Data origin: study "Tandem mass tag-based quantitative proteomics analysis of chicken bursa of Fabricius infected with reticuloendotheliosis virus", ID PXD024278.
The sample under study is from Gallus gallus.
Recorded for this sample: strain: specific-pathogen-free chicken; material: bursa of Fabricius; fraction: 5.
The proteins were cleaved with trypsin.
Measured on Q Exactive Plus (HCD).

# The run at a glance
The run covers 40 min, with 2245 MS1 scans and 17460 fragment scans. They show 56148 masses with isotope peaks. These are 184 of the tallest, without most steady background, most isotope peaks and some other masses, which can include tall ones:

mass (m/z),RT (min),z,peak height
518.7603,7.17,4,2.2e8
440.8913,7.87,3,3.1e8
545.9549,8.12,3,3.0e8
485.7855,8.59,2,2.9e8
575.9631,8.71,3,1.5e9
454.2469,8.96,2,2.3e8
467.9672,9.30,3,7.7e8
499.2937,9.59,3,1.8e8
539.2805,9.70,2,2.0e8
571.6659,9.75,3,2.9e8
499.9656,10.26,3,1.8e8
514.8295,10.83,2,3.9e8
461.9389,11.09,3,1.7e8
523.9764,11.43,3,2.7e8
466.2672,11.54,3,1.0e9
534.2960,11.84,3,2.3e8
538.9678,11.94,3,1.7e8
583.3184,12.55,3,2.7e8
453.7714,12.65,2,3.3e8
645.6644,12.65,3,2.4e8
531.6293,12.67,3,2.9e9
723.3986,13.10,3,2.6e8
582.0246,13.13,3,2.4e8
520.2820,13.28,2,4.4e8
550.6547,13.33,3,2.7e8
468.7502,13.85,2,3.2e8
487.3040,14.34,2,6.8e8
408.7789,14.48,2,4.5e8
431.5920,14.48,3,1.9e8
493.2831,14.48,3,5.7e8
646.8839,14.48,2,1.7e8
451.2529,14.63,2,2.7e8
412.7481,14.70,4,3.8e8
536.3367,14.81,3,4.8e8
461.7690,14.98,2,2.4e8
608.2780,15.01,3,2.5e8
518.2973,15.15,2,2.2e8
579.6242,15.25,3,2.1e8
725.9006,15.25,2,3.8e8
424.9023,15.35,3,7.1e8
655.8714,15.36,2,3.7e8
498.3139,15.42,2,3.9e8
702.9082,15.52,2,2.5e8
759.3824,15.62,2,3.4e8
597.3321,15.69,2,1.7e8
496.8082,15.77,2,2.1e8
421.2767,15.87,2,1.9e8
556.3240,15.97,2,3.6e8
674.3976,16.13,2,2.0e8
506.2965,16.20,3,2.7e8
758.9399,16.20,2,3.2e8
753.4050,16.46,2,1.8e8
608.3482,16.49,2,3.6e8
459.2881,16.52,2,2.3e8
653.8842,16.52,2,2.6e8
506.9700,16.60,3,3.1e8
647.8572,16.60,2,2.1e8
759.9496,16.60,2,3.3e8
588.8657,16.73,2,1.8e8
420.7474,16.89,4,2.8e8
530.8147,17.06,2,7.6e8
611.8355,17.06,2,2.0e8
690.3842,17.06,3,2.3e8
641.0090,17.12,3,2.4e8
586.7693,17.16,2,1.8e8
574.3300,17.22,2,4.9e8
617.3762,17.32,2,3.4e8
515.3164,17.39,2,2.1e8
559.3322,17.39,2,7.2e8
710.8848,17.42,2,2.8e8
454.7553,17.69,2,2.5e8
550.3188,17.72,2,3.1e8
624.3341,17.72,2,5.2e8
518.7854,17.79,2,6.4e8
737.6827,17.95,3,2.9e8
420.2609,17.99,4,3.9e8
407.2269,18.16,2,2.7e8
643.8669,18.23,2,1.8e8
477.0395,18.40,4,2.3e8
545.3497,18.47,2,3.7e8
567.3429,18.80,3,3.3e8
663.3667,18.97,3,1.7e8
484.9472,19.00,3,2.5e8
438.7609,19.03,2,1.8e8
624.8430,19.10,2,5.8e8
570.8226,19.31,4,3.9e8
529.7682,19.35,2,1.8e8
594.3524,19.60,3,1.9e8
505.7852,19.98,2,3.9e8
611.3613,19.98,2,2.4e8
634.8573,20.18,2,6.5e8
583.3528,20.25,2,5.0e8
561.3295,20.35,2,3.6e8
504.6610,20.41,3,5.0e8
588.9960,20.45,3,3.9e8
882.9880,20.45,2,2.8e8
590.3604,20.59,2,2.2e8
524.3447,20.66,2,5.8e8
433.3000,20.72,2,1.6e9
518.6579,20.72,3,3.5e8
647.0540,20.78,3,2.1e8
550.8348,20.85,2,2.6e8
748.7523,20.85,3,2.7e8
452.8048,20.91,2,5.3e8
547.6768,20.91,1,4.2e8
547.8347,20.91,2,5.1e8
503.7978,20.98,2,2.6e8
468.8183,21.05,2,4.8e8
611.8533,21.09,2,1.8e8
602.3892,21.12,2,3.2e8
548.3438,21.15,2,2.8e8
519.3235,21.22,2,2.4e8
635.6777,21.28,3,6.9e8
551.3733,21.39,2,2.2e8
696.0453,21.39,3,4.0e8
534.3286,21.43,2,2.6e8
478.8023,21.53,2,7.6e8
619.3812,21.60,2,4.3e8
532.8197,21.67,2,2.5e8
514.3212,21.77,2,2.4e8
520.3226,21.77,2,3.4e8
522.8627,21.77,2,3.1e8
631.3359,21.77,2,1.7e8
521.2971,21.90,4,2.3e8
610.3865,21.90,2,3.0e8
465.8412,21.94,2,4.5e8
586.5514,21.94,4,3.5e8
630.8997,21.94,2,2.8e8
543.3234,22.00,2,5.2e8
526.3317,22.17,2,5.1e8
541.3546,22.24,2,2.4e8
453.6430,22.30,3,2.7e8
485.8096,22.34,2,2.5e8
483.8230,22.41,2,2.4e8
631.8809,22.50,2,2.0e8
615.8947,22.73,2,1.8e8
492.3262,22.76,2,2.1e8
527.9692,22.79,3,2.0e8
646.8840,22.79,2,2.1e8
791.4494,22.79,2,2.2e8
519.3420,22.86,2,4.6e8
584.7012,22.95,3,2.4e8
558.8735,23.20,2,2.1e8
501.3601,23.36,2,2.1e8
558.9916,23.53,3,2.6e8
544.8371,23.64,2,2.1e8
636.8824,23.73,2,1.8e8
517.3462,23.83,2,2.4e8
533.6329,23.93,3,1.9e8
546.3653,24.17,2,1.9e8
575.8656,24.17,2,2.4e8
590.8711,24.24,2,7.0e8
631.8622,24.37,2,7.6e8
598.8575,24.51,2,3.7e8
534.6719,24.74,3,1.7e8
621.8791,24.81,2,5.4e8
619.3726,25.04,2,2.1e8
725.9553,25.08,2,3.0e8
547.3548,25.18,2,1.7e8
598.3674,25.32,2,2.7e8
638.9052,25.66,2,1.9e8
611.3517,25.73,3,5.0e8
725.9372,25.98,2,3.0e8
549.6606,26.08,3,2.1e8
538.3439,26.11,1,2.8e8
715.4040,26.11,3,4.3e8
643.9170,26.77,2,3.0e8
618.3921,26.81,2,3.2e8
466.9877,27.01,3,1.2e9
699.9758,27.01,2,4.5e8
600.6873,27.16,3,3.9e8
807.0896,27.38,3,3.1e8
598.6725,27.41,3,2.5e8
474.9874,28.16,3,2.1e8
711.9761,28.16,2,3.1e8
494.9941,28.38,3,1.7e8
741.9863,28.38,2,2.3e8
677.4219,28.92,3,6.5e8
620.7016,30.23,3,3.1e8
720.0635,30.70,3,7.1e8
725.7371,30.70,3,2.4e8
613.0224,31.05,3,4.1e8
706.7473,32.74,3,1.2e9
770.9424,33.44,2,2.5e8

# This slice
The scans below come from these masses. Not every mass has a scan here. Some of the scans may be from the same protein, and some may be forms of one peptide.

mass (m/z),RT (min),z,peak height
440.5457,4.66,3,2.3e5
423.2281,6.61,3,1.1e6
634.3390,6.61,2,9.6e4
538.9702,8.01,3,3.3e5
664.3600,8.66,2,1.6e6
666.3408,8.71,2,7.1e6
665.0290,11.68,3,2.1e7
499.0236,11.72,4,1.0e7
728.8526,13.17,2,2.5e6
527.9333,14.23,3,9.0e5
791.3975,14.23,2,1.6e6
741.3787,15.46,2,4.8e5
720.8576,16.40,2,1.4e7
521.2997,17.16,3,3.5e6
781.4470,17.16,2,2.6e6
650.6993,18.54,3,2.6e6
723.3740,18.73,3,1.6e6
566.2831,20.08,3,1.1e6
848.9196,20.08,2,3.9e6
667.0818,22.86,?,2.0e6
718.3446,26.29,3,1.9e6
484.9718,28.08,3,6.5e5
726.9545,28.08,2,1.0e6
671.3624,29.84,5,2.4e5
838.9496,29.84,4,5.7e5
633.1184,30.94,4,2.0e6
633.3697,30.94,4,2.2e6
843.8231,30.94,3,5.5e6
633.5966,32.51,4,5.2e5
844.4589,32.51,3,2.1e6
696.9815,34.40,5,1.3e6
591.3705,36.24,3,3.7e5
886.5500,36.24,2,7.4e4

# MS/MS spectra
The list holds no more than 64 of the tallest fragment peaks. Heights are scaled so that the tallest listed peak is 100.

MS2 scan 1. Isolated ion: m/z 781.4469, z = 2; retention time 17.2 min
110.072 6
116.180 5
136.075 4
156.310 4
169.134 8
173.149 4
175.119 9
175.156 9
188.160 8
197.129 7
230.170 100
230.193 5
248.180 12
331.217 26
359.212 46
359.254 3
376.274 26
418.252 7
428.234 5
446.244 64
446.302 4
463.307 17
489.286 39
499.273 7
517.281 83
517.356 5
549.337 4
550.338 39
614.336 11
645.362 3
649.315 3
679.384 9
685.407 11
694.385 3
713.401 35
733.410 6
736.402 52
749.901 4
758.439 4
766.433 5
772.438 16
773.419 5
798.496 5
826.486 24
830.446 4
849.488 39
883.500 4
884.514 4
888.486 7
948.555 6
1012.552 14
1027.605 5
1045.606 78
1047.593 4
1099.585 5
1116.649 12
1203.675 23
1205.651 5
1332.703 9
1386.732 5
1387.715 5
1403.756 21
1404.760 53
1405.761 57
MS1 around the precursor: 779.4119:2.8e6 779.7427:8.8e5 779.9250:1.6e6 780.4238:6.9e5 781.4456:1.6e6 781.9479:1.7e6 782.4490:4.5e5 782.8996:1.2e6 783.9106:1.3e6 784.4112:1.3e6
Fragment annotation: 376.274 (y1+), 463.307 (y2+), 550.338 (y3+), 679.384 (y4+), 736.402 (y5+), 849.488 (y6+), 948.555 (y7+), 1045.606 (y8+), 1116.649 (y9+), 1203.675 (y10+), 359.212 (b1+), 446.244 (b2+), 517.281 (b3+), 614.336 (b4+), 713.401 (b5+), 826.486 (b6+), 883.500 (b7+), 1012.552 (b8+), 1099.585 (b9+), 1027.605 (y8-H2O+), 428.234 (b2-H2O+), 499.273 (b3-H2O+), 331.217 (a1+), 418.252 (a2+), 489.286 (a3+), 685.407 (a5+), 772.438 (parent-H2O++), 169.134 (internal PV-CO), 197.129 (internal PV), 230.170 (cleaved tag)
Putative peptide: (+229.16)-ESAPVLGESSK(+229.16) (confidence 0.99)

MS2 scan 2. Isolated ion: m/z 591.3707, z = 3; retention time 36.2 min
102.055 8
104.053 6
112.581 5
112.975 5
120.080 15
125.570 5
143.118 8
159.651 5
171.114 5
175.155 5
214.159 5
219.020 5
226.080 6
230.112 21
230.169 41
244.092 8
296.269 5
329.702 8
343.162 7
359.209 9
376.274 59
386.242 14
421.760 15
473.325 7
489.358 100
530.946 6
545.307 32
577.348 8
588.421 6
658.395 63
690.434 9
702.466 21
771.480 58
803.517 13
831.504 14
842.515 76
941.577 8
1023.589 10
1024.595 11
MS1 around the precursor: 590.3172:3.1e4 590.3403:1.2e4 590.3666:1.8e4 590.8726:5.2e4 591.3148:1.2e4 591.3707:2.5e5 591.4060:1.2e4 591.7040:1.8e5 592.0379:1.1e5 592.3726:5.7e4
Fragment annotation: 376.274 (y1+), 489.358 (y2+), 588.421 (y3+), 702.466 (y4+), 831.504 (y5+), 359.209 (b1+), 545.307 (b3+), 658.395 (b4+), 771.480 (b5+), 842.515 (b6+), 941.577 (b7+), 226.080 (internal EN-H2O), 244.092 (internal EN), 102.055 (imm E), 230.169 (cleaved tag)
Putative peptide: (+229.16)-ESVLLAVENVLK(+229.16) (confidence 0.99)

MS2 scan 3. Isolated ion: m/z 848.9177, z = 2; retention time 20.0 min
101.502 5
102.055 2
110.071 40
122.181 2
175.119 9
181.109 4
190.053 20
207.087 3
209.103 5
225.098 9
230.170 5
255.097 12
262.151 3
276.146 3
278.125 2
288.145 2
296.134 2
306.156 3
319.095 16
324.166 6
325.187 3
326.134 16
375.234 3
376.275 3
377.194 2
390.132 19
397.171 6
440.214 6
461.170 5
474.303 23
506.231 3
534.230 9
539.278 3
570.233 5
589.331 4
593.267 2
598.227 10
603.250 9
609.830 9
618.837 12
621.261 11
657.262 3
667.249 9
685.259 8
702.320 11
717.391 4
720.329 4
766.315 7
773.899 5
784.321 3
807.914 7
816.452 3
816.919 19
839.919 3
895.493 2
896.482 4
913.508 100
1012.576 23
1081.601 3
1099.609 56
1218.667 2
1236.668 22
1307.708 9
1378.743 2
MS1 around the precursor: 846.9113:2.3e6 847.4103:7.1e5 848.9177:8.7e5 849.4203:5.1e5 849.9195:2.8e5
Fragment annotation: 175.119 (y1+), 262.151 (y2+), 375.234 (y3+), 474.303 (y4+), 589.331 (y5+), 717.391 (y6+), 816.452 (y7+), 913.508 (y8+), 1012.576 (y9+), 1099.609 (y10+), 1236.668 (y11+), 618.837 (y11++), 1307.708 (y12+), 1378.743 (y13+), 190.053 (b1+), 319.095 (b2+), 390.132 (b3+), 461.170 (b4+), 598.227 (b5+), 685.259 (b6+), 784.321 (b7+), 895.493 (y8-H2O+), 896.482 (y8-NH3+), 1081.601 (y10-H2O+), 1218.667 (y11-H2O+), 609.830 (y11-H2O++), 255.097 (b2-CH4SO+), 326.134 (b3-CH4SO+), 397.171 (b4-CH4SO+), 534.230 (b5-CH4SO+), 621.261 (b6-CH4SO+), 667.249 (b6-H2O+), 720.329 (b7-CH4SO+), 766.315 (b7-H2O+), 570.233 (a5+), 657.262 (a6+), 816.919 (parent-CH4SO++), 839.919 (parent-H2O++), 181.109 (internal AH-CO), 207.087 (internal HS-H2O), 209.103 (internal AH), 225.098 (internal HS), 278.125 (internal AHS-H2O), 296.134 (internal AHS), 306.156 (internal HSV-H2O), 324.166 (internal HSV), 325.187 (internal PVQ), 440.214 (internal PVQD), 539.278 (internal PVQDV), 102.055 (imm E), 110.071 (imm H)
Putative peptide: (+42.01)-M(+15.99)EAAHSVPVQDVLSR (confidence 0.99)

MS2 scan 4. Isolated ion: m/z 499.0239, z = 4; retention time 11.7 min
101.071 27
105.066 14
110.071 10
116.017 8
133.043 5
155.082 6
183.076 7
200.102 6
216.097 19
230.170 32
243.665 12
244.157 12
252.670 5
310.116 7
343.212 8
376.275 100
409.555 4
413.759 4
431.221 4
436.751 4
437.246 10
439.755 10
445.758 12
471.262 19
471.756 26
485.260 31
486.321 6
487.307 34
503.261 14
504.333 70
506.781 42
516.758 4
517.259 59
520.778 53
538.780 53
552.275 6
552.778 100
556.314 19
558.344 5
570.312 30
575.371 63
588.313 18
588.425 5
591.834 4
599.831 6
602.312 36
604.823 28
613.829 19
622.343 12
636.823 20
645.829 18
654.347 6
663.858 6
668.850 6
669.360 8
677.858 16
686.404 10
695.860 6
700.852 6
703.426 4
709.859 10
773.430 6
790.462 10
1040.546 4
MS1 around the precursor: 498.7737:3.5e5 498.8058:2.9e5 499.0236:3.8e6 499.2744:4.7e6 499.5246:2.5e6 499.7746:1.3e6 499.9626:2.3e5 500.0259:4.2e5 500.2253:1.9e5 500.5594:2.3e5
Fragment annotation: 376.275 (y1+), 504.333 (y2+), 252.670 (y2++), 575.371 (y3+), 703.426 (y4+), 790.462 (y5+), 437.246 (b6++), 517.259 (b7++), 552.778 (b8++), 602.312 (b9++), 645.829 (b10++), 709.859 (b11++), 486.321 (y2-H2O+), 487.307 (y2-NH3+), 244.157 (y2-NH3++), 558.344 (y3-NH3+), 686.404 (y4-NH3+), 773.430 (y5-NH3+), 436.751 (y6-NH3++), 1040.546 (b8-CH4SO+), 636.823 (b10-H2O++), 700.852 (b11-H2O++), 155.082 (internal PG), 200.102 (internal QA), 216.097 (internal SQ), 101.071 (imm Q), 133.043 (imm C(cam)), 230.170 (cleaved tag)
Putative peptide: (+229.16)-M(+15.99)RPGVSC(+57.02)AVSQAQK(+229.16) (confidence 0.99)

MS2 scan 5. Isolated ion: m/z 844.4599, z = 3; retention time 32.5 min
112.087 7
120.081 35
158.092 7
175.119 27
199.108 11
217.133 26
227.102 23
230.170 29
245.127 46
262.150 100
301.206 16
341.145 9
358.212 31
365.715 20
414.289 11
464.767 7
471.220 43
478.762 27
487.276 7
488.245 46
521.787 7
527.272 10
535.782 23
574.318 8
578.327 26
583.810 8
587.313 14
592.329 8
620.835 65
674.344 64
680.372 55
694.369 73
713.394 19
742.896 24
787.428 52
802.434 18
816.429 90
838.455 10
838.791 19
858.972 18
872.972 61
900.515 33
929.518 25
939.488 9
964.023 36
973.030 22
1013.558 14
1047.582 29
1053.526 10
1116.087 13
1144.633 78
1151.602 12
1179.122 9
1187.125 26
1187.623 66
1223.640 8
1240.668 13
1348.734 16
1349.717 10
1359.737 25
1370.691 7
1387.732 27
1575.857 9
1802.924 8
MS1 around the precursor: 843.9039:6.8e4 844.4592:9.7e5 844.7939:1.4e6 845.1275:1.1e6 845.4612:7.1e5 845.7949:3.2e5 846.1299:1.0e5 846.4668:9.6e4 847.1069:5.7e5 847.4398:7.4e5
Fragment annotation: 175.119 (y1+), 262.150 (y2+), 488.245 (y4+), 587.313 (y5+), 674.344 (y6+), 787.428 (y7+), 900.515 (y8+), 1047.582 (y9+), 1144.633 (y10+), 1348.734 (y12+), 1575.857 (y14+), 1116.087 (y19++), 301.206 (b1+), 414.289 (b2+), 574.318 (b3+), 365.715 (b4++), 478.762 (b6++), 535.782 (b7++), 592.329 (b8++), 1240.668 (b9+), 620.835 (b9++), 1387.732 (b10+), 694.369 (b10++), 742.896 (b11++), 816.429 (b12++), 872.972 (b13++), 929.518 (b14++), 973.030 (b15++), 1179.122 (b19++), 158.092 (y1-NH3+), 245.127 (y2-NH3+), 471.220 (y4-NH3+), 713.394 (b4-NH3+), 939.488 (b6-NH3+), 1053.526 (b7-NH3+), 527.272 (b7-NH3++), 583.810 (b8-NH3++), 1223.640 (b9-NH3+), 964.023 (b15-H2O++), 1013.558 (b16-H2O++), 1359.737 (a10+), 838.455 (parent-H2O+++), 199.108 (internal PE-CO), 227.102 (internal PE), 341.145 (internal PEN), 358.212 (internal PFL), 112.087 (imm R-NH3), 120.081 (imm F), 230.170 (cleaved tag), 838.791 (parent-H2O+++ iso1)
Putative peptide: (+229.16)-ALC(+57.02)RPENIGFPFLISVPESR (confidence 0.99)

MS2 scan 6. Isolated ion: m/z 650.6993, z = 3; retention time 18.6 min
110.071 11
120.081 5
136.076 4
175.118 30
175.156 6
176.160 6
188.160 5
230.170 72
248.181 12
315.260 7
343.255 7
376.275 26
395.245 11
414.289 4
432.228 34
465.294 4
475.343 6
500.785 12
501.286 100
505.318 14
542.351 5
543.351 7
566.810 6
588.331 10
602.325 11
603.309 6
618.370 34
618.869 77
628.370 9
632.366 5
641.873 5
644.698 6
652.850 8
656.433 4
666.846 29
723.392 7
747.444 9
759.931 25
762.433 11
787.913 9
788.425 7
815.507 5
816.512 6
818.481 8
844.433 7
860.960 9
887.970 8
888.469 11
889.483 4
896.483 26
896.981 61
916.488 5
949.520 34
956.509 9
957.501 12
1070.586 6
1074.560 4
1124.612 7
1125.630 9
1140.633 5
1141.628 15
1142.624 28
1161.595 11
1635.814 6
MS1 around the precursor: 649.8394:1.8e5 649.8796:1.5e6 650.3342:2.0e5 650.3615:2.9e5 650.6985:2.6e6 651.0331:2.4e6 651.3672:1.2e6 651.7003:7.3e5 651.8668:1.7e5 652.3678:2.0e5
Fragment annotation: 376.275 (y1+), 505.318 (y2+), 747.444 (y4+), 818.481 (y5+), 949.520 (y6+), 1161.595 (y8+), 759.931 (y9++), 432.228 (b2+), 395.245 (b3++), 501.286 (b5++), 566.810 (b6++), 602.325 (b7++), 666.846 (b8++), 723.392 (b9++), 787.913 (b10++), 644.698 (parent-H2O+++), 230.170 (cleaved tag)
Putative peptide: (+229.16)-SDK(+229.16)PDMAEIEK(+229.16) (confidence 0.99)

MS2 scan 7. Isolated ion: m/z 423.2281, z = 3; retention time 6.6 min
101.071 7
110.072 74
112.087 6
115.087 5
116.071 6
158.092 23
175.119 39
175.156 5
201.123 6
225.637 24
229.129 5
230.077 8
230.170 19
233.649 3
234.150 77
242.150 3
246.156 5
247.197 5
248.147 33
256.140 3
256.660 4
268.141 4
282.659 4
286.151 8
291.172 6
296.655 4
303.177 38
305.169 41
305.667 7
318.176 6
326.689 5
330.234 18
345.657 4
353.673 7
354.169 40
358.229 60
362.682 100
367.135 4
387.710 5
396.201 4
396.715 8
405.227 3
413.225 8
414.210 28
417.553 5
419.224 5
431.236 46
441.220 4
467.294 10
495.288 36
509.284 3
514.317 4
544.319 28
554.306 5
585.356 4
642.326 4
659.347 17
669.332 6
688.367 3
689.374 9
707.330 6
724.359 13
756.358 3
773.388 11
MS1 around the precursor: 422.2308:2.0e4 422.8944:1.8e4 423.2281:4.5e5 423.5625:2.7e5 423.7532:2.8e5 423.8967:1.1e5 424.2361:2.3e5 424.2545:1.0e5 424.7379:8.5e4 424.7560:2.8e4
Fragment annotation: 175.119 (y1+), 246.156 (y2+), 303.177 (y3+), 431.236 (y4+), 544.319 (y5+), 659.347 (y6+), 773.388 (y7+), 358.229 (b1+), 495.288 (b2+), 248.147 (b2++), 305.169 (b3++), 724.359 (b4+), 362.682 (b4++), 419.224 (b5++), 158.092 (y1-NH3+), 229.129 (y2-NH3+), 286.151 (y3-NH3+), 413.225 (y4-H2O+), 414.210 (y4-NH3+), 642.326 (y6-NH3+), 756.358 (y7-NH3+), 296.655 (b3-NH3++), 707.330 (b4-NH3+), 353.673 (b4-H2O++), 354.169 (b4-NH3++), 330.234 (a1+), 467.294 (a2+), 417.553 (parent-NH3+++), 230.077 (internal ND), 242.150 (internal LQ), 367.135 (internal HND), 101.071 (imm Q), 110.072 (imm H), 112.087 (imm R-NH3), 230.170 (cleaved tag)
Putative peptide: (+229.16)-QHNDLQGAR (confidence 0.99)

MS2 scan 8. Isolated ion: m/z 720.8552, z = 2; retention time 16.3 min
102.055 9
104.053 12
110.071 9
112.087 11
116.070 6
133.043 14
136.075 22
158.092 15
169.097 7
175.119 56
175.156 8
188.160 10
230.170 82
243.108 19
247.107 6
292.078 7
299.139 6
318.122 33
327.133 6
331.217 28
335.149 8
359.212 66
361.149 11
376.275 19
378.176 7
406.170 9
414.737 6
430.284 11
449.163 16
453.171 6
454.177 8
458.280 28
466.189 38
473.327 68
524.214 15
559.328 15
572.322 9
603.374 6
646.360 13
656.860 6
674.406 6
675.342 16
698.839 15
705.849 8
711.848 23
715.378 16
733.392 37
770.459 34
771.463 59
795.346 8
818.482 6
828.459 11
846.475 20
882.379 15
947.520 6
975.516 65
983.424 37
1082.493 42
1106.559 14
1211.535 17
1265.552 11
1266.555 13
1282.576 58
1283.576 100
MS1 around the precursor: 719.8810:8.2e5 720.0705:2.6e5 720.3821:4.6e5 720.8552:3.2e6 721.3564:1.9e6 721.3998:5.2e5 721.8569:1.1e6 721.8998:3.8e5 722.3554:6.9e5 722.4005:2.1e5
Fragment annotation: 175.119 (y1+), 335.149 (y2+), 466.189 (y3+), 795.346 (y6+), 882.379 (y7+), 983.424 (y8+), 1082.493 (y9+), 359.212 (b1+), 458.280 (b2+), 559.328 (b3+), 646.360 (b4+), 733.392 (b5+), 846.475 (b6+), 975.516 (b7+), 1106.559 (b8+), 158.092 (y1-NH3+), 318.122 (y2-NH3+), 449.163 (y3-NH3+), 715.378 (b5-H2O+), 828.459 (b6-H2O+), 331.217 (a1+), 430.284 (a2+), 818.482 (a6+), 947.520 (a7+), 711.848 (parent-H2O++), 292.078 (internal MC(+57.02)), 102.055 (imm E), 104.053 (imm M), 112.087 (imm R-NH3), 133.043 (imm C(cam)), 230.170 (cleaved tag)
Putative peptide: (+229.16)-EVTSSIEMC(+57.02)R (confidence 0.99)

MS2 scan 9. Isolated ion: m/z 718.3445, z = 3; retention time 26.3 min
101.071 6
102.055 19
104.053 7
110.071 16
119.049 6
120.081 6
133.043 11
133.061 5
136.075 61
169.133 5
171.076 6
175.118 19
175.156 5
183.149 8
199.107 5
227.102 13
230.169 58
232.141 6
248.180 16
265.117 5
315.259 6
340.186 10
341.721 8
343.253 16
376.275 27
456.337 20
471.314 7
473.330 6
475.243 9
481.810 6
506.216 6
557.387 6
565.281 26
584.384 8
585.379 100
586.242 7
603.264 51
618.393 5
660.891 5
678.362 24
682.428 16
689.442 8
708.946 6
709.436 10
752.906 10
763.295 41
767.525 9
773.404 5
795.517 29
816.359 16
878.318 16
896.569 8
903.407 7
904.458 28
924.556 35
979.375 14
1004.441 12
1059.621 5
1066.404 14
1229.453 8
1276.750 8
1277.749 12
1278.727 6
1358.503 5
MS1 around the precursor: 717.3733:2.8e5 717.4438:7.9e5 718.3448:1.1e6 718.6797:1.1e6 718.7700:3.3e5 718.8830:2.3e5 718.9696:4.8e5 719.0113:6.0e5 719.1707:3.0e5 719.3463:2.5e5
Fragment annotation: 175.118 (y1+), 232.141 (y2+), 506.216 (y4+), 603.264 (y5+), 763.295 (y6+), 878.318 (y7+), 979.375 (y8+), 1066.404 (y9+), 1229.453 (y10+), 1358.503 (y11+), 343.253 (b1+), 456.337 (b2+), 585.379 (b3+), 682.428 (b4+), 795.517 (b5+), 924.556 (b6+), 586.242 (y5-NH3+), 315.259 (a1+), 557.387 (a3+), 767.525 (a5+), 896.569 (a6+), 199.107 (internal EP-CO), 227.102 (internal EP), 340.186 (internal LEP), 102.055 (imm E), 133.043 (imm C(cam)), 136.075 (imm Y), 230.169 (cleaved tag)
Putative peptide: (+229.16)-LLEPIEYSTDC(+57.02)PNC(+57.02)GR (confidence 0.99)

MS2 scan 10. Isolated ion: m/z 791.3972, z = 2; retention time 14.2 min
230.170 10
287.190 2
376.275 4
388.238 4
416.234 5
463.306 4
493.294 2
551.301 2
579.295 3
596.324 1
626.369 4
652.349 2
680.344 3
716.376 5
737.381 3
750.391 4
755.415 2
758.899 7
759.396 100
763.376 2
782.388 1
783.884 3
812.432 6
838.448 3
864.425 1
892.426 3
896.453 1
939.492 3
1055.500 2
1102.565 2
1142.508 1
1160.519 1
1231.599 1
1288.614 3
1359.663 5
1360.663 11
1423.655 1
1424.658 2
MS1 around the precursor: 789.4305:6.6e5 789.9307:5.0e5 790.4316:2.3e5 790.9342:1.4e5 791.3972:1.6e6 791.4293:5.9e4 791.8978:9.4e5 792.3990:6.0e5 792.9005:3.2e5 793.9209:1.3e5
Fragment annotation: 376.275 (y1+), 463.306 (y2+), 626.369 (y3+), 755.415 (y4+), 287.190 (b1+), 416.234 (b2+), 579.295 (b3+), 680.344 (b4+), 838.448 (y5-CH4SO+), 939.492 (y6-CH4SO+), 1102.565 (y7-CH4SO+), 1231.599 (y8-CH4SO+), 763.376 (b5-CH4SO+), 892.426 (b6-CH4SO+), 388.238 (a2+), 551.301 (a3+), 652.349 (a4+), 759.396 (parent-CH4SO++), 782.388 (parent-H2O++), 230.170 (cleaved tag)
Putative peptide: (+229.16)-GEYTM(+15.99)EYSK(+229.16) (confidence 0.99)

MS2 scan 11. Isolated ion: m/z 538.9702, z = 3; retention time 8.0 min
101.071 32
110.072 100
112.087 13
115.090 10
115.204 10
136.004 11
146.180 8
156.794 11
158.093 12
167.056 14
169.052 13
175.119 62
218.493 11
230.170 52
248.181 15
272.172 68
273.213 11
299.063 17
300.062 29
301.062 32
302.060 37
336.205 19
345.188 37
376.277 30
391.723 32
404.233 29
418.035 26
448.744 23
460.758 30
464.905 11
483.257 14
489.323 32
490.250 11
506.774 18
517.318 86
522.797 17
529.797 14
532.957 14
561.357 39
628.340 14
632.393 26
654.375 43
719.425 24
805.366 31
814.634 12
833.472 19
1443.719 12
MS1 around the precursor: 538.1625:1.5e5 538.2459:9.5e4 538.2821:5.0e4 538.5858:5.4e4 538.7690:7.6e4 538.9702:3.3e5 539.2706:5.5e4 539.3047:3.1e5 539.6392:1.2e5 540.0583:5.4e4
Fragment annotation: 376.277 (y1+), 561.357 (y3+), 632.393 (y4+), 719.425 (y5+), 833.472 (y6+), 404.233 (b2+), 517.318 (b3+), 654.375 (b4+), 391.723 (b5++), 448.744 (b6++), 483.257 (b7-H2O++), 489.323 (a3+), 101.071 (imm Q), 110.072 (imm H), 230.170 (cleaved tag)
Putative peptide: (+229.16)-SSIHQNSAGQK(+229.16) (confidence 0.99)

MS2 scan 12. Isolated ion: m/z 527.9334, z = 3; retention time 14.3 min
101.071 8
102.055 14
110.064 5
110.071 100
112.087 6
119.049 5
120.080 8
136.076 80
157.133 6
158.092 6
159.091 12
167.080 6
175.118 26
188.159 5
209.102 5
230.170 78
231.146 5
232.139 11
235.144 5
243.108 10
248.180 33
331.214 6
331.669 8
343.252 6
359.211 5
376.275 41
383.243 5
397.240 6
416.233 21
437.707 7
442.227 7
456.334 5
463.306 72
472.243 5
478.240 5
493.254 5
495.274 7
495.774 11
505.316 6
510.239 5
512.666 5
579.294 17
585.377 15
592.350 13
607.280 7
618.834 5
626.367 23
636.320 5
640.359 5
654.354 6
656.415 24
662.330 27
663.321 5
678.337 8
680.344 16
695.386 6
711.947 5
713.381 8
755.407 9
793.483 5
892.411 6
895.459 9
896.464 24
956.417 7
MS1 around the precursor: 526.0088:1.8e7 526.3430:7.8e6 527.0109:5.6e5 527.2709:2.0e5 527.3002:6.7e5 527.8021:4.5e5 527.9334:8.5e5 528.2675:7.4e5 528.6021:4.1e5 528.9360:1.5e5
Same neutral mass as scan 10, at another charge and at about the same time. Recurring here: scan 10's b2+, b3+, b4+, y1+, y2+, y3+ and y4+.
Fragment annotation: 376.275 (y1+), 463.306 (y2+), 626.367 (y3+), 755.407 (y4+), 416.233 (b2+), 579.294 (b3+), 680.344 (b4+), 956.417 (b6+), 662.330 (b4-H2O+), 102.055 (imm E), 136.076 (imm Y), 230.170 (cleaved tag)
Putative peptide: (+229.16)-GEYTM(+15.99)EYSK(+229.16) (confidence 0.99)

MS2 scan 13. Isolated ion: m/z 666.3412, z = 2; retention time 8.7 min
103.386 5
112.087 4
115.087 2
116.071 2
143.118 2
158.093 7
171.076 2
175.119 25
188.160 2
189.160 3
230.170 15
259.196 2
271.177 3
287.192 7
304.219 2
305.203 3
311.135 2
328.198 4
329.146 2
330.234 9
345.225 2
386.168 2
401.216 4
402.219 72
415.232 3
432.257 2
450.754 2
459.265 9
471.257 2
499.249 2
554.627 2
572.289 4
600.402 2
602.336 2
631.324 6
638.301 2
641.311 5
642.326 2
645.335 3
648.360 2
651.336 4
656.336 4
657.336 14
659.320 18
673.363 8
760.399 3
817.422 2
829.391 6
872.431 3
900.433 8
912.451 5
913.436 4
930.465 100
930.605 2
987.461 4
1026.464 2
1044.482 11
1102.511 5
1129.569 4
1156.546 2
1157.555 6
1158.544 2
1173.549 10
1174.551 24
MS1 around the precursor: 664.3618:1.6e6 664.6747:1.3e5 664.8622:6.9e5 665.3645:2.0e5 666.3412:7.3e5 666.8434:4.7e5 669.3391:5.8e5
Fragment annotation: 175.119 (y1+), 345.225 (y3+), 432.257 (y4+), 673.363 (y7+), 760.399 (y8+), 817.422 (y9+), 930.465 (y10+), 287.192 (b1+), 402.219 (b2+), 572.289 (b4+), 659.320 (b5+), 829.391 (b7+), 900.433 (b8+), 987.461 (b9+), 1044.482 (b10+), 1157.555 (b11+), 158.093 (y1-NH3+), 271.177 (y2-NH3+), 328.198 (y3-NH3+), 415.232 (y4-NH3+), 656.336 (y7-NH3+), 912.451 (y10-H2O+), 913.436 (y10-NH3+), 641.311 (b5-H2O+), 1026.464 (b10-H2O+), 259.196 (a1+), 631.324 (a5+), 872.431 (a8+), 1129.569 (a11+), 657.336 (parent-H2O++), 171.076 (internal P(+15.99)G), 329.146 (internal SP(+15.99)GA), 386.168 (internal P(+15.99)GASG), 499.249 (internal P(+15.99)GASGL), 112.087 (imm R-NH3), 230.170 (cleaved tag)
Putative peptide: (+229.16)-GDP(+15.99)GSP(+15.99)GASGLR (confidence 0.75)

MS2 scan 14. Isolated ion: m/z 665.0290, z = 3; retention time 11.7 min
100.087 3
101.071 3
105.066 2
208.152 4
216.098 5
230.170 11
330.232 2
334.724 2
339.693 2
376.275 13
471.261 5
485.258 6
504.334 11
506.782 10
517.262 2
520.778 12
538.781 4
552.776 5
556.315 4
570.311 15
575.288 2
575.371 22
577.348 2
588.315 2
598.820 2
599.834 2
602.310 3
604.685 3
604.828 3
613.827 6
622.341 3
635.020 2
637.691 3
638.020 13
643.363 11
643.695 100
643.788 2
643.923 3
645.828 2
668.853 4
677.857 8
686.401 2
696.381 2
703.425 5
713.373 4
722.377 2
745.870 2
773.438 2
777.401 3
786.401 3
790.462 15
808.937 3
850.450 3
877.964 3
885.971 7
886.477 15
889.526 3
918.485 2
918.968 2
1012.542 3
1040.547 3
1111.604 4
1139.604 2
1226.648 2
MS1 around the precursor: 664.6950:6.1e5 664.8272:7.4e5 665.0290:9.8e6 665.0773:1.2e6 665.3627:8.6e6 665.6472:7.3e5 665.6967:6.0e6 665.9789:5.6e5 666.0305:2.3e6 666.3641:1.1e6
Same neutral mass as scan 4, in a different charge state and at about the same time. The peaks in common include scan 4's b8++, b9++, b10++, y1+, y2+, y3+, y4+ and y5+.
Fragment annotation: 376.275 (y1+), 504.334 (y2+), 575.371 (y3+), 703.425 (y4+), 790.462 (y5+), 889.526 (y6+), 808.937 (y13++), 517.262 (b7++), 552.776 (b8++), 602.310 (b9++), 645.828 (b10++), 686.401 (y4-NH3+), 773.438 (y5-NH3+), 722.377 (y12-NH3++), 1040.547 (b8-CH4SO+), 1226.648 (b10-CH4SO+), 643.695 (parent-CH4SO+++), 101.071 (imm Q), 230.170 (cleaved tag)
Putative peptide: (+229.16)-M(+15.99)RPGVSC(+57.02)AVSQAQK(+229.16) (confidence 0.99)

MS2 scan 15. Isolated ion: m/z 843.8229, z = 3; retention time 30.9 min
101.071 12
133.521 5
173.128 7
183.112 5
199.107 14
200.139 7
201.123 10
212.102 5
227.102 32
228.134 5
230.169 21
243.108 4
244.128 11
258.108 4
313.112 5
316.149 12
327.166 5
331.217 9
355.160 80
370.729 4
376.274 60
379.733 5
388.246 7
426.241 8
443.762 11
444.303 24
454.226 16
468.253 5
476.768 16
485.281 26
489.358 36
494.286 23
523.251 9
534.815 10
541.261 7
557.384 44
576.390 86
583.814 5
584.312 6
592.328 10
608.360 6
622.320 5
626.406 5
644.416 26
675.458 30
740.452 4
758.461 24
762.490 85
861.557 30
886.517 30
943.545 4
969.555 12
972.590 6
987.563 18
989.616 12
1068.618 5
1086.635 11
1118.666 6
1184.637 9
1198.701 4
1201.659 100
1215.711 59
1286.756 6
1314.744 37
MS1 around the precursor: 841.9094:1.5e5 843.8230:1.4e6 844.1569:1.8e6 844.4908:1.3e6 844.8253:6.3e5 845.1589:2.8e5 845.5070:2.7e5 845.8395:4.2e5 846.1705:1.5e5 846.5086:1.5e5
Fragment annotation: 376.274 (y1+), 489.358 (y2+), 576.390 (y3+), 675.458 (y4+), 762.490 (y5+), 861.557 (y6+), 989.616 (y7+), 1118.666 (y8+), 1215.711 (y9+), 608.360 (y9++), 331.217 (b1+), 444.303 (b2+), 557.384 (b3+), 644.416 (b4+), 758.461 (b5+), 886.517 (b6+), 987.563 (b7+), 1086.635 (b8+), 1201.659 (b9+), 1314.744 (b10+), 972.590 (y7-NH3+), 626.406 (b4-H2O+), 740.452 (b5-H2O+), 969.555 (b7-H2O+), 1068.618 (b8-H2O+), 1184.637 (b9-NH3+), 1286.756 (a10+), 173.128 (internal LS-CO), 183.112 (internal LS-H2O), 199.107 (internal PE-CO), 200.139 (internal QV-CO), 201.123 (internal LS), 227.102 (internal PE), 228.134 (internal QV), 243.108 (internal NQ), 258.108 (internal EQ), 316.149 (internal TVD), 355.160 (internal PEQ), 454.226 (internal PEQV), 541.261 (internal PEQVS), 101.071 (imm Q), 230.169 (cleaved tag)
Putative peptide: (+229.16)-TILSNQTVDIPEQVSVSLK(+229.16) (confidence 0.99)

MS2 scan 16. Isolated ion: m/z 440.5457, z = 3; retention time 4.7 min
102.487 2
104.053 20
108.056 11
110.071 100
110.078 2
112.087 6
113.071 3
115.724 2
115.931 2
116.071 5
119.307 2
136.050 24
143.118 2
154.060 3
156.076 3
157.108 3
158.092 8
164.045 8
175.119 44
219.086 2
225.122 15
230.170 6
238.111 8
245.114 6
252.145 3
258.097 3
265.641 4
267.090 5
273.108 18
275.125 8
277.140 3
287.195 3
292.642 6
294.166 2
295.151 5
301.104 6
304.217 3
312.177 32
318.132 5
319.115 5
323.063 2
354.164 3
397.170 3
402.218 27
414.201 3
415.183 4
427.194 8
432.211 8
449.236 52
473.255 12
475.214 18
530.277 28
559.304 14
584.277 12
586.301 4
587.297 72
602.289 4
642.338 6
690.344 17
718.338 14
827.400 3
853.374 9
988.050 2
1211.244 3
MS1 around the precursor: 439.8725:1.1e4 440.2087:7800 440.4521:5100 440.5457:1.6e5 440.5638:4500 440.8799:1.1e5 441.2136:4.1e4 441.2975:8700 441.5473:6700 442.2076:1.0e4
Fragment annotation: 175.119 (y1+), 312.177 (y2+), 449.236 (y3+), 225.122 (y3++), 602.289 (y4+), 287.195 (b1+), 402.218 (b2+), 473.255 (b3+), 530.277 (b4+), 587.297 (b5+), 718.338 (b6+), 157.108 (y1-H2O+), 158.092 (y1-NH3+), 294.166 (y2-H2O+), 295.151 (y2-NH3+), 432.211 (y3-NH3+), 584.277 (y4-H2O+), 853.374 (b7-H2O+), 427.194 (b7-H2O++), 559.304 (a5+), 690.344 (a6+), 275.125 (internal HH), 104.053 (imm M), 110.071 (imm H), 112.087 (imm R-NH3), 230.170 (cleaved tag)
Putative peptide: (+229.16)-GN(+0.98)AGGMH(+15.99)HHR (confidence 0.99)

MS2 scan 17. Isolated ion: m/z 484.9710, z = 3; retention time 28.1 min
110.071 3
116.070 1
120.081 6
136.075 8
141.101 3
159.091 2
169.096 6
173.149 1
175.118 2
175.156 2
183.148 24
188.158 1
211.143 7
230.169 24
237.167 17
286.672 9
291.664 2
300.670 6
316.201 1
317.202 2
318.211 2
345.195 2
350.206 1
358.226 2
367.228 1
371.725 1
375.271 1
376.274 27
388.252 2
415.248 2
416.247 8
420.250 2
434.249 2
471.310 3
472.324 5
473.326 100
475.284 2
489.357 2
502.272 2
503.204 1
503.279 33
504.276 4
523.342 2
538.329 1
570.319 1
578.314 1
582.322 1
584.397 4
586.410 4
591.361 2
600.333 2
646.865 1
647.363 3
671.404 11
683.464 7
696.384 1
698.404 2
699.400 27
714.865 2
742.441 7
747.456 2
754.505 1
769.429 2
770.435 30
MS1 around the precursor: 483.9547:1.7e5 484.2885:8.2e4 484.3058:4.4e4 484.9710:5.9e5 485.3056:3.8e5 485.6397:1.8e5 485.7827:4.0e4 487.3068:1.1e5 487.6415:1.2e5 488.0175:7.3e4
Fragment annotation: 376.274 (y1+), 473.326 (y2+), 237.167 (y2++), 586.410 (y3+), 683.464 (y4+), 754.505 (y5+), 416.247 (b1+), 503.279 (b2+), 600.333 (b3+), 699.400 (b4+), 770.435 (b5+), 582.322 (b3-H2O+), 388.252 (a1+), 475.284 (a2+), 671.404 (a4+), 742.441 (a5+), 141.101 (internal AP-CO), 169.096 (internal AP), 183.148 (internal PL-CO), 211.143 (internal PL), 159.091 (imm W), 230.169 (cleaved tag)
Putative peptide: (+229.16)-WSPVAPLPK(+229.16) (confidence 0.99)

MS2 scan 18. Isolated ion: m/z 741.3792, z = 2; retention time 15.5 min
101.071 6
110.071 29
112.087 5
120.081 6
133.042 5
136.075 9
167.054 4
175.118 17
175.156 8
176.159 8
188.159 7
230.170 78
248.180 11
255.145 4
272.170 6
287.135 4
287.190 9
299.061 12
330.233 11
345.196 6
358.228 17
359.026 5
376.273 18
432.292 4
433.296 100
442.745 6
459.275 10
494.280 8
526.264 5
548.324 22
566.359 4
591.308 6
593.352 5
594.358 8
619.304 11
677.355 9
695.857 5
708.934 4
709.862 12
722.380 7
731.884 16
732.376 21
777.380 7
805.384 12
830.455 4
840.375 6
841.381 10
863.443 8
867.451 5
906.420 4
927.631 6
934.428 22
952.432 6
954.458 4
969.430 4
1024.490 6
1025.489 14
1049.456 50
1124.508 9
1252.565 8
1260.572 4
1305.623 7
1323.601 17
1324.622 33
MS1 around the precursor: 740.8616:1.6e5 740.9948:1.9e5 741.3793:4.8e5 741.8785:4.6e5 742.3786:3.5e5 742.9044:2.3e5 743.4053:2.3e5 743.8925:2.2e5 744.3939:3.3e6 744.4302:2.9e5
Fragment annotation: 376.273 (y1+), 433.296 (y2+), 548.324 (y3+), 677.355 (y4+), 863.443 (y5+), 1124.508 (y7+), 287.190 (b1+), 358.228 (b2+), 459.275 (b3+), 619.304 (b4+), 805.384 (b5+), 934.428 (b6+), 1049.456 (b7+), 330.233 (a2+), 591.308 (a4+), 732.376 (parent-H2O++), 133.042 (imm C(cam)), 230.170 (cleaved tag)
Putative peptide: (+229.16)-GATC(+57.02)WEN(+0.98)GK(+229.16) (confidence 0.99)

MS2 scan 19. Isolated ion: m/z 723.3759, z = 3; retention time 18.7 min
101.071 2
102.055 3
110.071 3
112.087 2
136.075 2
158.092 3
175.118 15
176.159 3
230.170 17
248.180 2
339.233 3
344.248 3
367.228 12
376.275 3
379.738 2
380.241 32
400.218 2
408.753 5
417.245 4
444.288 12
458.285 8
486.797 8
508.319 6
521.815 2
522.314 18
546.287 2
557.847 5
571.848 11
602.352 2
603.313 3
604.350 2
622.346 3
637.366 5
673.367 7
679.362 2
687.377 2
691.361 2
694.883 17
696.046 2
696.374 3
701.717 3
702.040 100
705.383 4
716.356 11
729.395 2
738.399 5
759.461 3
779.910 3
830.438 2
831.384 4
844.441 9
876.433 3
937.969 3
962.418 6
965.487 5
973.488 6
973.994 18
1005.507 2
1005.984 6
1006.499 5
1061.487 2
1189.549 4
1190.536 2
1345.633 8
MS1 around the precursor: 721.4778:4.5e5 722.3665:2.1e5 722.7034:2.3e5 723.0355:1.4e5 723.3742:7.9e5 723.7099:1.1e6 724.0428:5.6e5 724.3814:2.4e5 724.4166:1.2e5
Fragment annotation: 175.118 (y1+), 417.245 (y3+), 546.287 (y4+), 380.241 (b3++), 408.753 (b4++), 458.285 (b5++), 486.797 (b6++), 522.314 (b7++), 571.848 (b8++), 637.366 (b9++), 694.883 (b10++), 738.399 (b11++), 876.433 (b13++), 158.092 (y1-NH3+), 400.218 (y3-NH3+), 716.356 (y6-CH4SO+), 831.384 (y7-CH4SO+), 962.418 (y8-CH4SO+), 1061.487 (y9-CH4SO+), 1189.549 (y11-CH4SO+), 1345.633 (y13-CH4SO+), 729.395 (b11-H2O++), 702.040 (parent-CH4SO+++), 102.055 (imm E), 112.087 (imm R-NH3), 230.170 (cleaved tag)
Putative peptide: (+229.16)-GK(+229.16)DGVGAVMDSM(+15.99)ELER (confidence 0.98)

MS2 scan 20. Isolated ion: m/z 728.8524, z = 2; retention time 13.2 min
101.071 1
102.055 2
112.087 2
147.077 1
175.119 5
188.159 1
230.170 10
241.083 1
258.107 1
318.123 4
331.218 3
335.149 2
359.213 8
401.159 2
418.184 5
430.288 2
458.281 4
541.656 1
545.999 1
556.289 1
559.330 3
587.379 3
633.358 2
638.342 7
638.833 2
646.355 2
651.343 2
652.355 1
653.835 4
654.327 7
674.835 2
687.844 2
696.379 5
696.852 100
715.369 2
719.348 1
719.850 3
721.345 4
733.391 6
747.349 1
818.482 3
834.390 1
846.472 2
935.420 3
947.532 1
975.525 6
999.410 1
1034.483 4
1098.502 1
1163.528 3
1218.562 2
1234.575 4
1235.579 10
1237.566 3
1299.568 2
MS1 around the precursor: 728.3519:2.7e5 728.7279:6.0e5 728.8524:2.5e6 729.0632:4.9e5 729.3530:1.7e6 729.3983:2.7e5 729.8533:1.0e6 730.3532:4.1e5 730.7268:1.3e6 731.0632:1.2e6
Against scan 8, the neutral mass is about 15.99 Da heavier. Shared peaks include that scan's b2+, b3+, b4+, b5+, b6+, b7+, y1+ and y2+. Moved by the same mass: scan 8's y8+ to 999.410, y9+ to 1098.502.
Fragment annotation: 175.119 (y1+), 335.149 (y2+), 999.410 (y8+), 1098.502 (y9+), 359.213 (b1+), 458.281 (b2+), 559.330 (b3+), 646.355 (b4+), 733.391 (b5+), 846.472 (b6+), 975.525 (b7+), 318.123 (y2-NH3+), 418.184 (y3-CH4SO+), 747.349 (y6-CH4SO+), 935.420 (y8-CH4SO+), 331.218 (a1+), 430.288 (a2+), 818.482 (a6+), 696.852 (parent-CH4SO++), 719.850 (parent-H2O++), 102.055 (imm E), 112.087 (imm R-NH3), 230.170 (cleaved tag)
Putative peptide: (+229.16)-EVTSSIEM(+15.99)C(+57.02)R (confidence 0.99)

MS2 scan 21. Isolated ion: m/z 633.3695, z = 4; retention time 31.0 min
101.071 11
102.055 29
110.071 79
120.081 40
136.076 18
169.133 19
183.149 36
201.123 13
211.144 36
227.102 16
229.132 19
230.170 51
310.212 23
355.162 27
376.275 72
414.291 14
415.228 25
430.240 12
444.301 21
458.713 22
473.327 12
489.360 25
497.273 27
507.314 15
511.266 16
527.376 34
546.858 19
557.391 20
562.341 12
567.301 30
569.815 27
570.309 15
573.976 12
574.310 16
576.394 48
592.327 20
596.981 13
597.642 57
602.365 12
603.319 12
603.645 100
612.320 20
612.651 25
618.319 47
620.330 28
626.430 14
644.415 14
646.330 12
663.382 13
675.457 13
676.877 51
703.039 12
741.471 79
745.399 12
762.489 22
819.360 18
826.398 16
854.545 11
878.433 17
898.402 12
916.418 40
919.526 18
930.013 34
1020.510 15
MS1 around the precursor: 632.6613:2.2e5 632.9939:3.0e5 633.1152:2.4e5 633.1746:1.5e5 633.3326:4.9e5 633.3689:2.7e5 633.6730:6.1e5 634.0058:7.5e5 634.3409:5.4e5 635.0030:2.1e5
Fragment annotation: 376.275 (y1+), 489.360 (y2+), 576.394 (y3+), 675.457 (y4+), 762.489 (y5+), 444.301 (b2+), 557.391 (b3+), 644.415 (b4+), 101.071 (imm Q), 102.055 (imm E), 230.170 (cleaved tag)
Putative peptide: (+229.16)-TILSNQTVDIPEQVSVSLK(+229.16) at M+1 (confidence 0.90)

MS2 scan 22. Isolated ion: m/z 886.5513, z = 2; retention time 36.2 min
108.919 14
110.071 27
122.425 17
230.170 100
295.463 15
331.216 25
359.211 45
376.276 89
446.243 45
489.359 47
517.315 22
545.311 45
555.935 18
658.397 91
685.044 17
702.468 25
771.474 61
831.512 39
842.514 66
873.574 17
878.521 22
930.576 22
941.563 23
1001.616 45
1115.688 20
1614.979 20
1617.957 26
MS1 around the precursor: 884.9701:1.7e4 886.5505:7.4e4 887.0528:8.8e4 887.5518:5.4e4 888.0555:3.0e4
Same neutral mass as scan 2, at another charge and at about the same time. Recurring here: scan 2's b3+, b4+, b5+, b6+, y1+, y2+, y4+ and y5+.
Fragment annotation: 376.276 (y1+), 489.359 (y2+), 702.468 (y4+), 831.512 (y5+), 930.576 (y6+), 1001.616 (y7+), 359.211 (b1+), 446.243 (b2+), 545.311 (b3+), 658.397 (b4+), 771.474 (b5+), 842.514 (b6+), 331.216 (a1+), 517.315 (a3+), 230.170 (cleaved tag)
Putative peptide: (+229.16)-ESVLLAVENVLK(+229.16) (confidence 0.99)

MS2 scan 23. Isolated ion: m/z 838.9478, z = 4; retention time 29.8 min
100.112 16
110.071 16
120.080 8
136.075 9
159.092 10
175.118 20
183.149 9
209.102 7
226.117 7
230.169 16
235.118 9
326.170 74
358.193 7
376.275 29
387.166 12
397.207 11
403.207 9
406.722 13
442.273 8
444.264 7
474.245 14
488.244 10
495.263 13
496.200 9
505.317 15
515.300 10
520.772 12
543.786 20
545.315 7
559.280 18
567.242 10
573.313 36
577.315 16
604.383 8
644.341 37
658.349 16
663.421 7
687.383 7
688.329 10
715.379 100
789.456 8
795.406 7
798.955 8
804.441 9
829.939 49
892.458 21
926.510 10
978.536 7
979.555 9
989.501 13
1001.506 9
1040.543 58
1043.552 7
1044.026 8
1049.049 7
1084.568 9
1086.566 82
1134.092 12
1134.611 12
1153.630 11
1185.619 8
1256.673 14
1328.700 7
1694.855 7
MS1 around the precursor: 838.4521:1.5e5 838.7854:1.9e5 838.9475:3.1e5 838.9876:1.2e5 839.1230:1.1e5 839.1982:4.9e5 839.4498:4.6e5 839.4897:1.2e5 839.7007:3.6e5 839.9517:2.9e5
Fragment annotation: 175.118 (y1+), 488.244 (y4+), 559.280 (y5+), 658.349 (y6+), 795.406 (y7+), 892.458 (y8+), 989.501 (y9+), 495.263 (y9++), 1086.566 (y10+), 543.786 (y10++), 1185.619 (y11+), 1256.673 (y12+), 829.939 (y16++), 1044.026 (y20++), 444.264 (b2+), 515.300 (b3+), 644.341 (b4+), 715.379 (b5+), 1040.543 (b8+), 1153.630 (b9+), 1049.049 (b18++), 1084.568 (b19++), 1134.092 (b20++), 687.383 (a5+), 209.102 (internal HA), 235.118 (internal PH), 326.170 (internal PID), 397.207 (internal APID), 403.207 (internal PPHA), 474.245 (internal PPHAA), 573.313 (internal PPHAAV), 110.071 (imm H), 230.169 (cleaved tag)
Putative peptide: (+229.16)-DVAEAPIDILALEDPPHAAVPPPHVAPTDR (confidence 0.99)

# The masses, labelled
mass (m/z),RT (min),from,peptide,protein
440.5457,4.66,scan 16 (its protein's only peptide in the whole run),(+229.16)-GN(+0.98)AGGMH(+15.99)HHR,RPL27A (rests on one peptide)
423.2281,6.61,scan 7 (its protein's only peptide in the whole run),(+229.16)-QHNDLQGAR,Coiled-coil and C2 domain-containing protein 1B (A0A8V0XFM8) (rests on one peptide)
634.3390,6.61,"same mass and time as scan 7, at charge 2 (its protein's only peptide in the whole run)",(+229.16)-QHNDLQGAR,Coiled-coil and C2 domain-containing protein 1B (A0A8V0XFM8) (rests on one peptide)
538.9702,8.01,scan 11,(+229.16)-SSIHQNSAGQK(+229.16),SENP6
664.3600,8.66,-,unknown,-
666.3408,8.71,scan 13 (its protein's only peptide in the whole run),(+229.16)-GDP(+15.99)GSP(+15.99)GASGLR (uncertain),"COL4A2, if the peptide is right (rests on one peptide)"
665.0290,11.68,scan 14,(+229.16)-M(+15.99)RPGVSC(+57.02)AVSQAQK(+229.16),RPL9
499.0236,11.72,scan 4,(+229.16)-M(+15.99)RPGVSC(+57.02)AVSQAQK(+229.16),RPL9
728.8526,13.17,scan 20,(+229.16)-EVTSSIEM(+15.99)C(+57.02)R,ATP2A3
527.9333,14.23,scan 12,(+229.16)-GEYTM(+15.99)EYSK(+229.16),GFM1
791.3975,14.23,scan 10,(+229.16)-GEYTM(+15.99)EYSK(+229.16),GFM1
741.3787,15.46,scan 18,(+229.16)-GATC(+57.02)WEN(+0.98)GK(+229.16),USP19
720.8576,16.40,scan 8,(+229.16)-EVTSSIEMC(+57.02)R,ATP2A3
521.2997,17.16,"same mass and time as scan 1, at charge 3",(+229.16)-ESAPVLGESSK(+229.16),USP19
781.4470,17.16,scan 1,(+229.16)-ESAPVLGESSK(+229.16),USP19
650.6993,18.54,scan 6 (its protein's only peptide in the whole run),(+229.16)-SDK(+229.16)PDMAEIEK(+229.16),TMSB4X (rests on one peptide)
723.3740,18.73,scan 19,(+229.16)-GK(+229.16)DGVGAVMDSM(+15.99)ELER,GFM1
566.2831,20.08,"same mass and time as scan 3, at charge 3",(+42.01)-M(+15.99)EAAHSVPVQDVLSR,ATP2A3
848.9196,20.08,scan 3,(+42.01)-M(+15.99)EAAHSVPVQDVLSR,ATP2A3
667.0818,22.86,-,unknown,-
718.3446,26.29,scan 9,(+229.16)-LLEPIEYSTDC(+57.02)PNC(+57.02)GR,SENP6
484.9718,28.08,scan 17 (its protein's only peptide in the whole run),(+229.16)-WSPVAPLPK(+229.16),KBTBD11 (rests on one peptide)
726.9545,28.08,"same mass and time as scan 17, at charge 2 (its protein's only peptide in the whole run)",(+229.16)-WSPVAPLPK(+229.16),KBTBD11 (rests on one peptide)
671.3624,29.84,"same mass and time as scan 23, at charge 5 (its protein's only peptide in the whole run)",(+229.16)-DVAEAPIDILALEDPPHAAVPPPHVAPTDR,KANSL2 (rests on one peptide)
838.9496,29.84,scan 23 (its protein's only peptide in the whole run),(+229.16)-DVAEAPIDILALEDPPHAAVPPPHVAPTDR,KANSL2 (rests on one peptide)
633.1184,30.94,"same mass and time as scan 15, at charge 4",(+229.16)-TILSNQTVDIPEQVSVSLK(+229.16),RPL9
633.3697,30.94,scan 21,(+229.16)-TILSNQTVDIPEQVSVSLK(+229.16) at M+1,RPL9
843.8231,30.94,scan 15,(+229.16)-TILSNQTVDIPEQVSVSLK(+229.16),RPL9
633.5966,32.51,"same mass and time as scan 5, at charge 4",(+229.16)-ALC(+57.02)RPENIGFPFLISVPESR,USP19
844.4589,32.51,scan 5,(+229.16)-ALC(+57.02)RPENIGFPFLISVPESR,USP19
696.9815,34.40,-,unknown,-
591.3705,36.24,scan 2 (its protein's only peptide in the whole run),(+229.16)-ESVLLAVENVLK(+229.16),PMS1 (rests on one peptide)
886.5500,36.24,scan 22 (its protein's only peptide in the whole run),(+229.16)-ESVLLAVENVLK(+229.16),PMS1 (rests on one peptide)

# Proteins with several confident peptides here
- Scans 1, 5 and 18: 3 peptides of Ubiquitin carboxyl-terminal hydrolase 19 (USP19, A0A8V0ZMH9). These scans cover residues 156-164, 328-338 and 927-946 of its 1434 residues.
- Scans 3, 8 and 20: 2 peptides of Sarcoplasmic/endoplasmic reticulum calcium ATPase 3 (ATP2A3, Q9YGL9). These scans cover residues 1-15 and 606-615 of its 999 residues.
- Scans 4, 14, 15 and 21: 2 peptides of Large ribosomal subunit protein uL6 (RPL9, A0A1D5NVI1). These scans cover residues 3-21 and 128-141 of its 192 residues.
- Scans 9 and 11: 2 peptides of Sentrin-specific protease 6 (SENP6, A0A8V0XL74). These scans cover residues 236-251 and 290-300 of its 1153 residues.
- Scans 10, 12 and 19: 2 peptides of Elongation factor G, mitochondrial (GFM1, F1P0J0). These scans cover residues 69-84 and 698-706 of its 738 residues.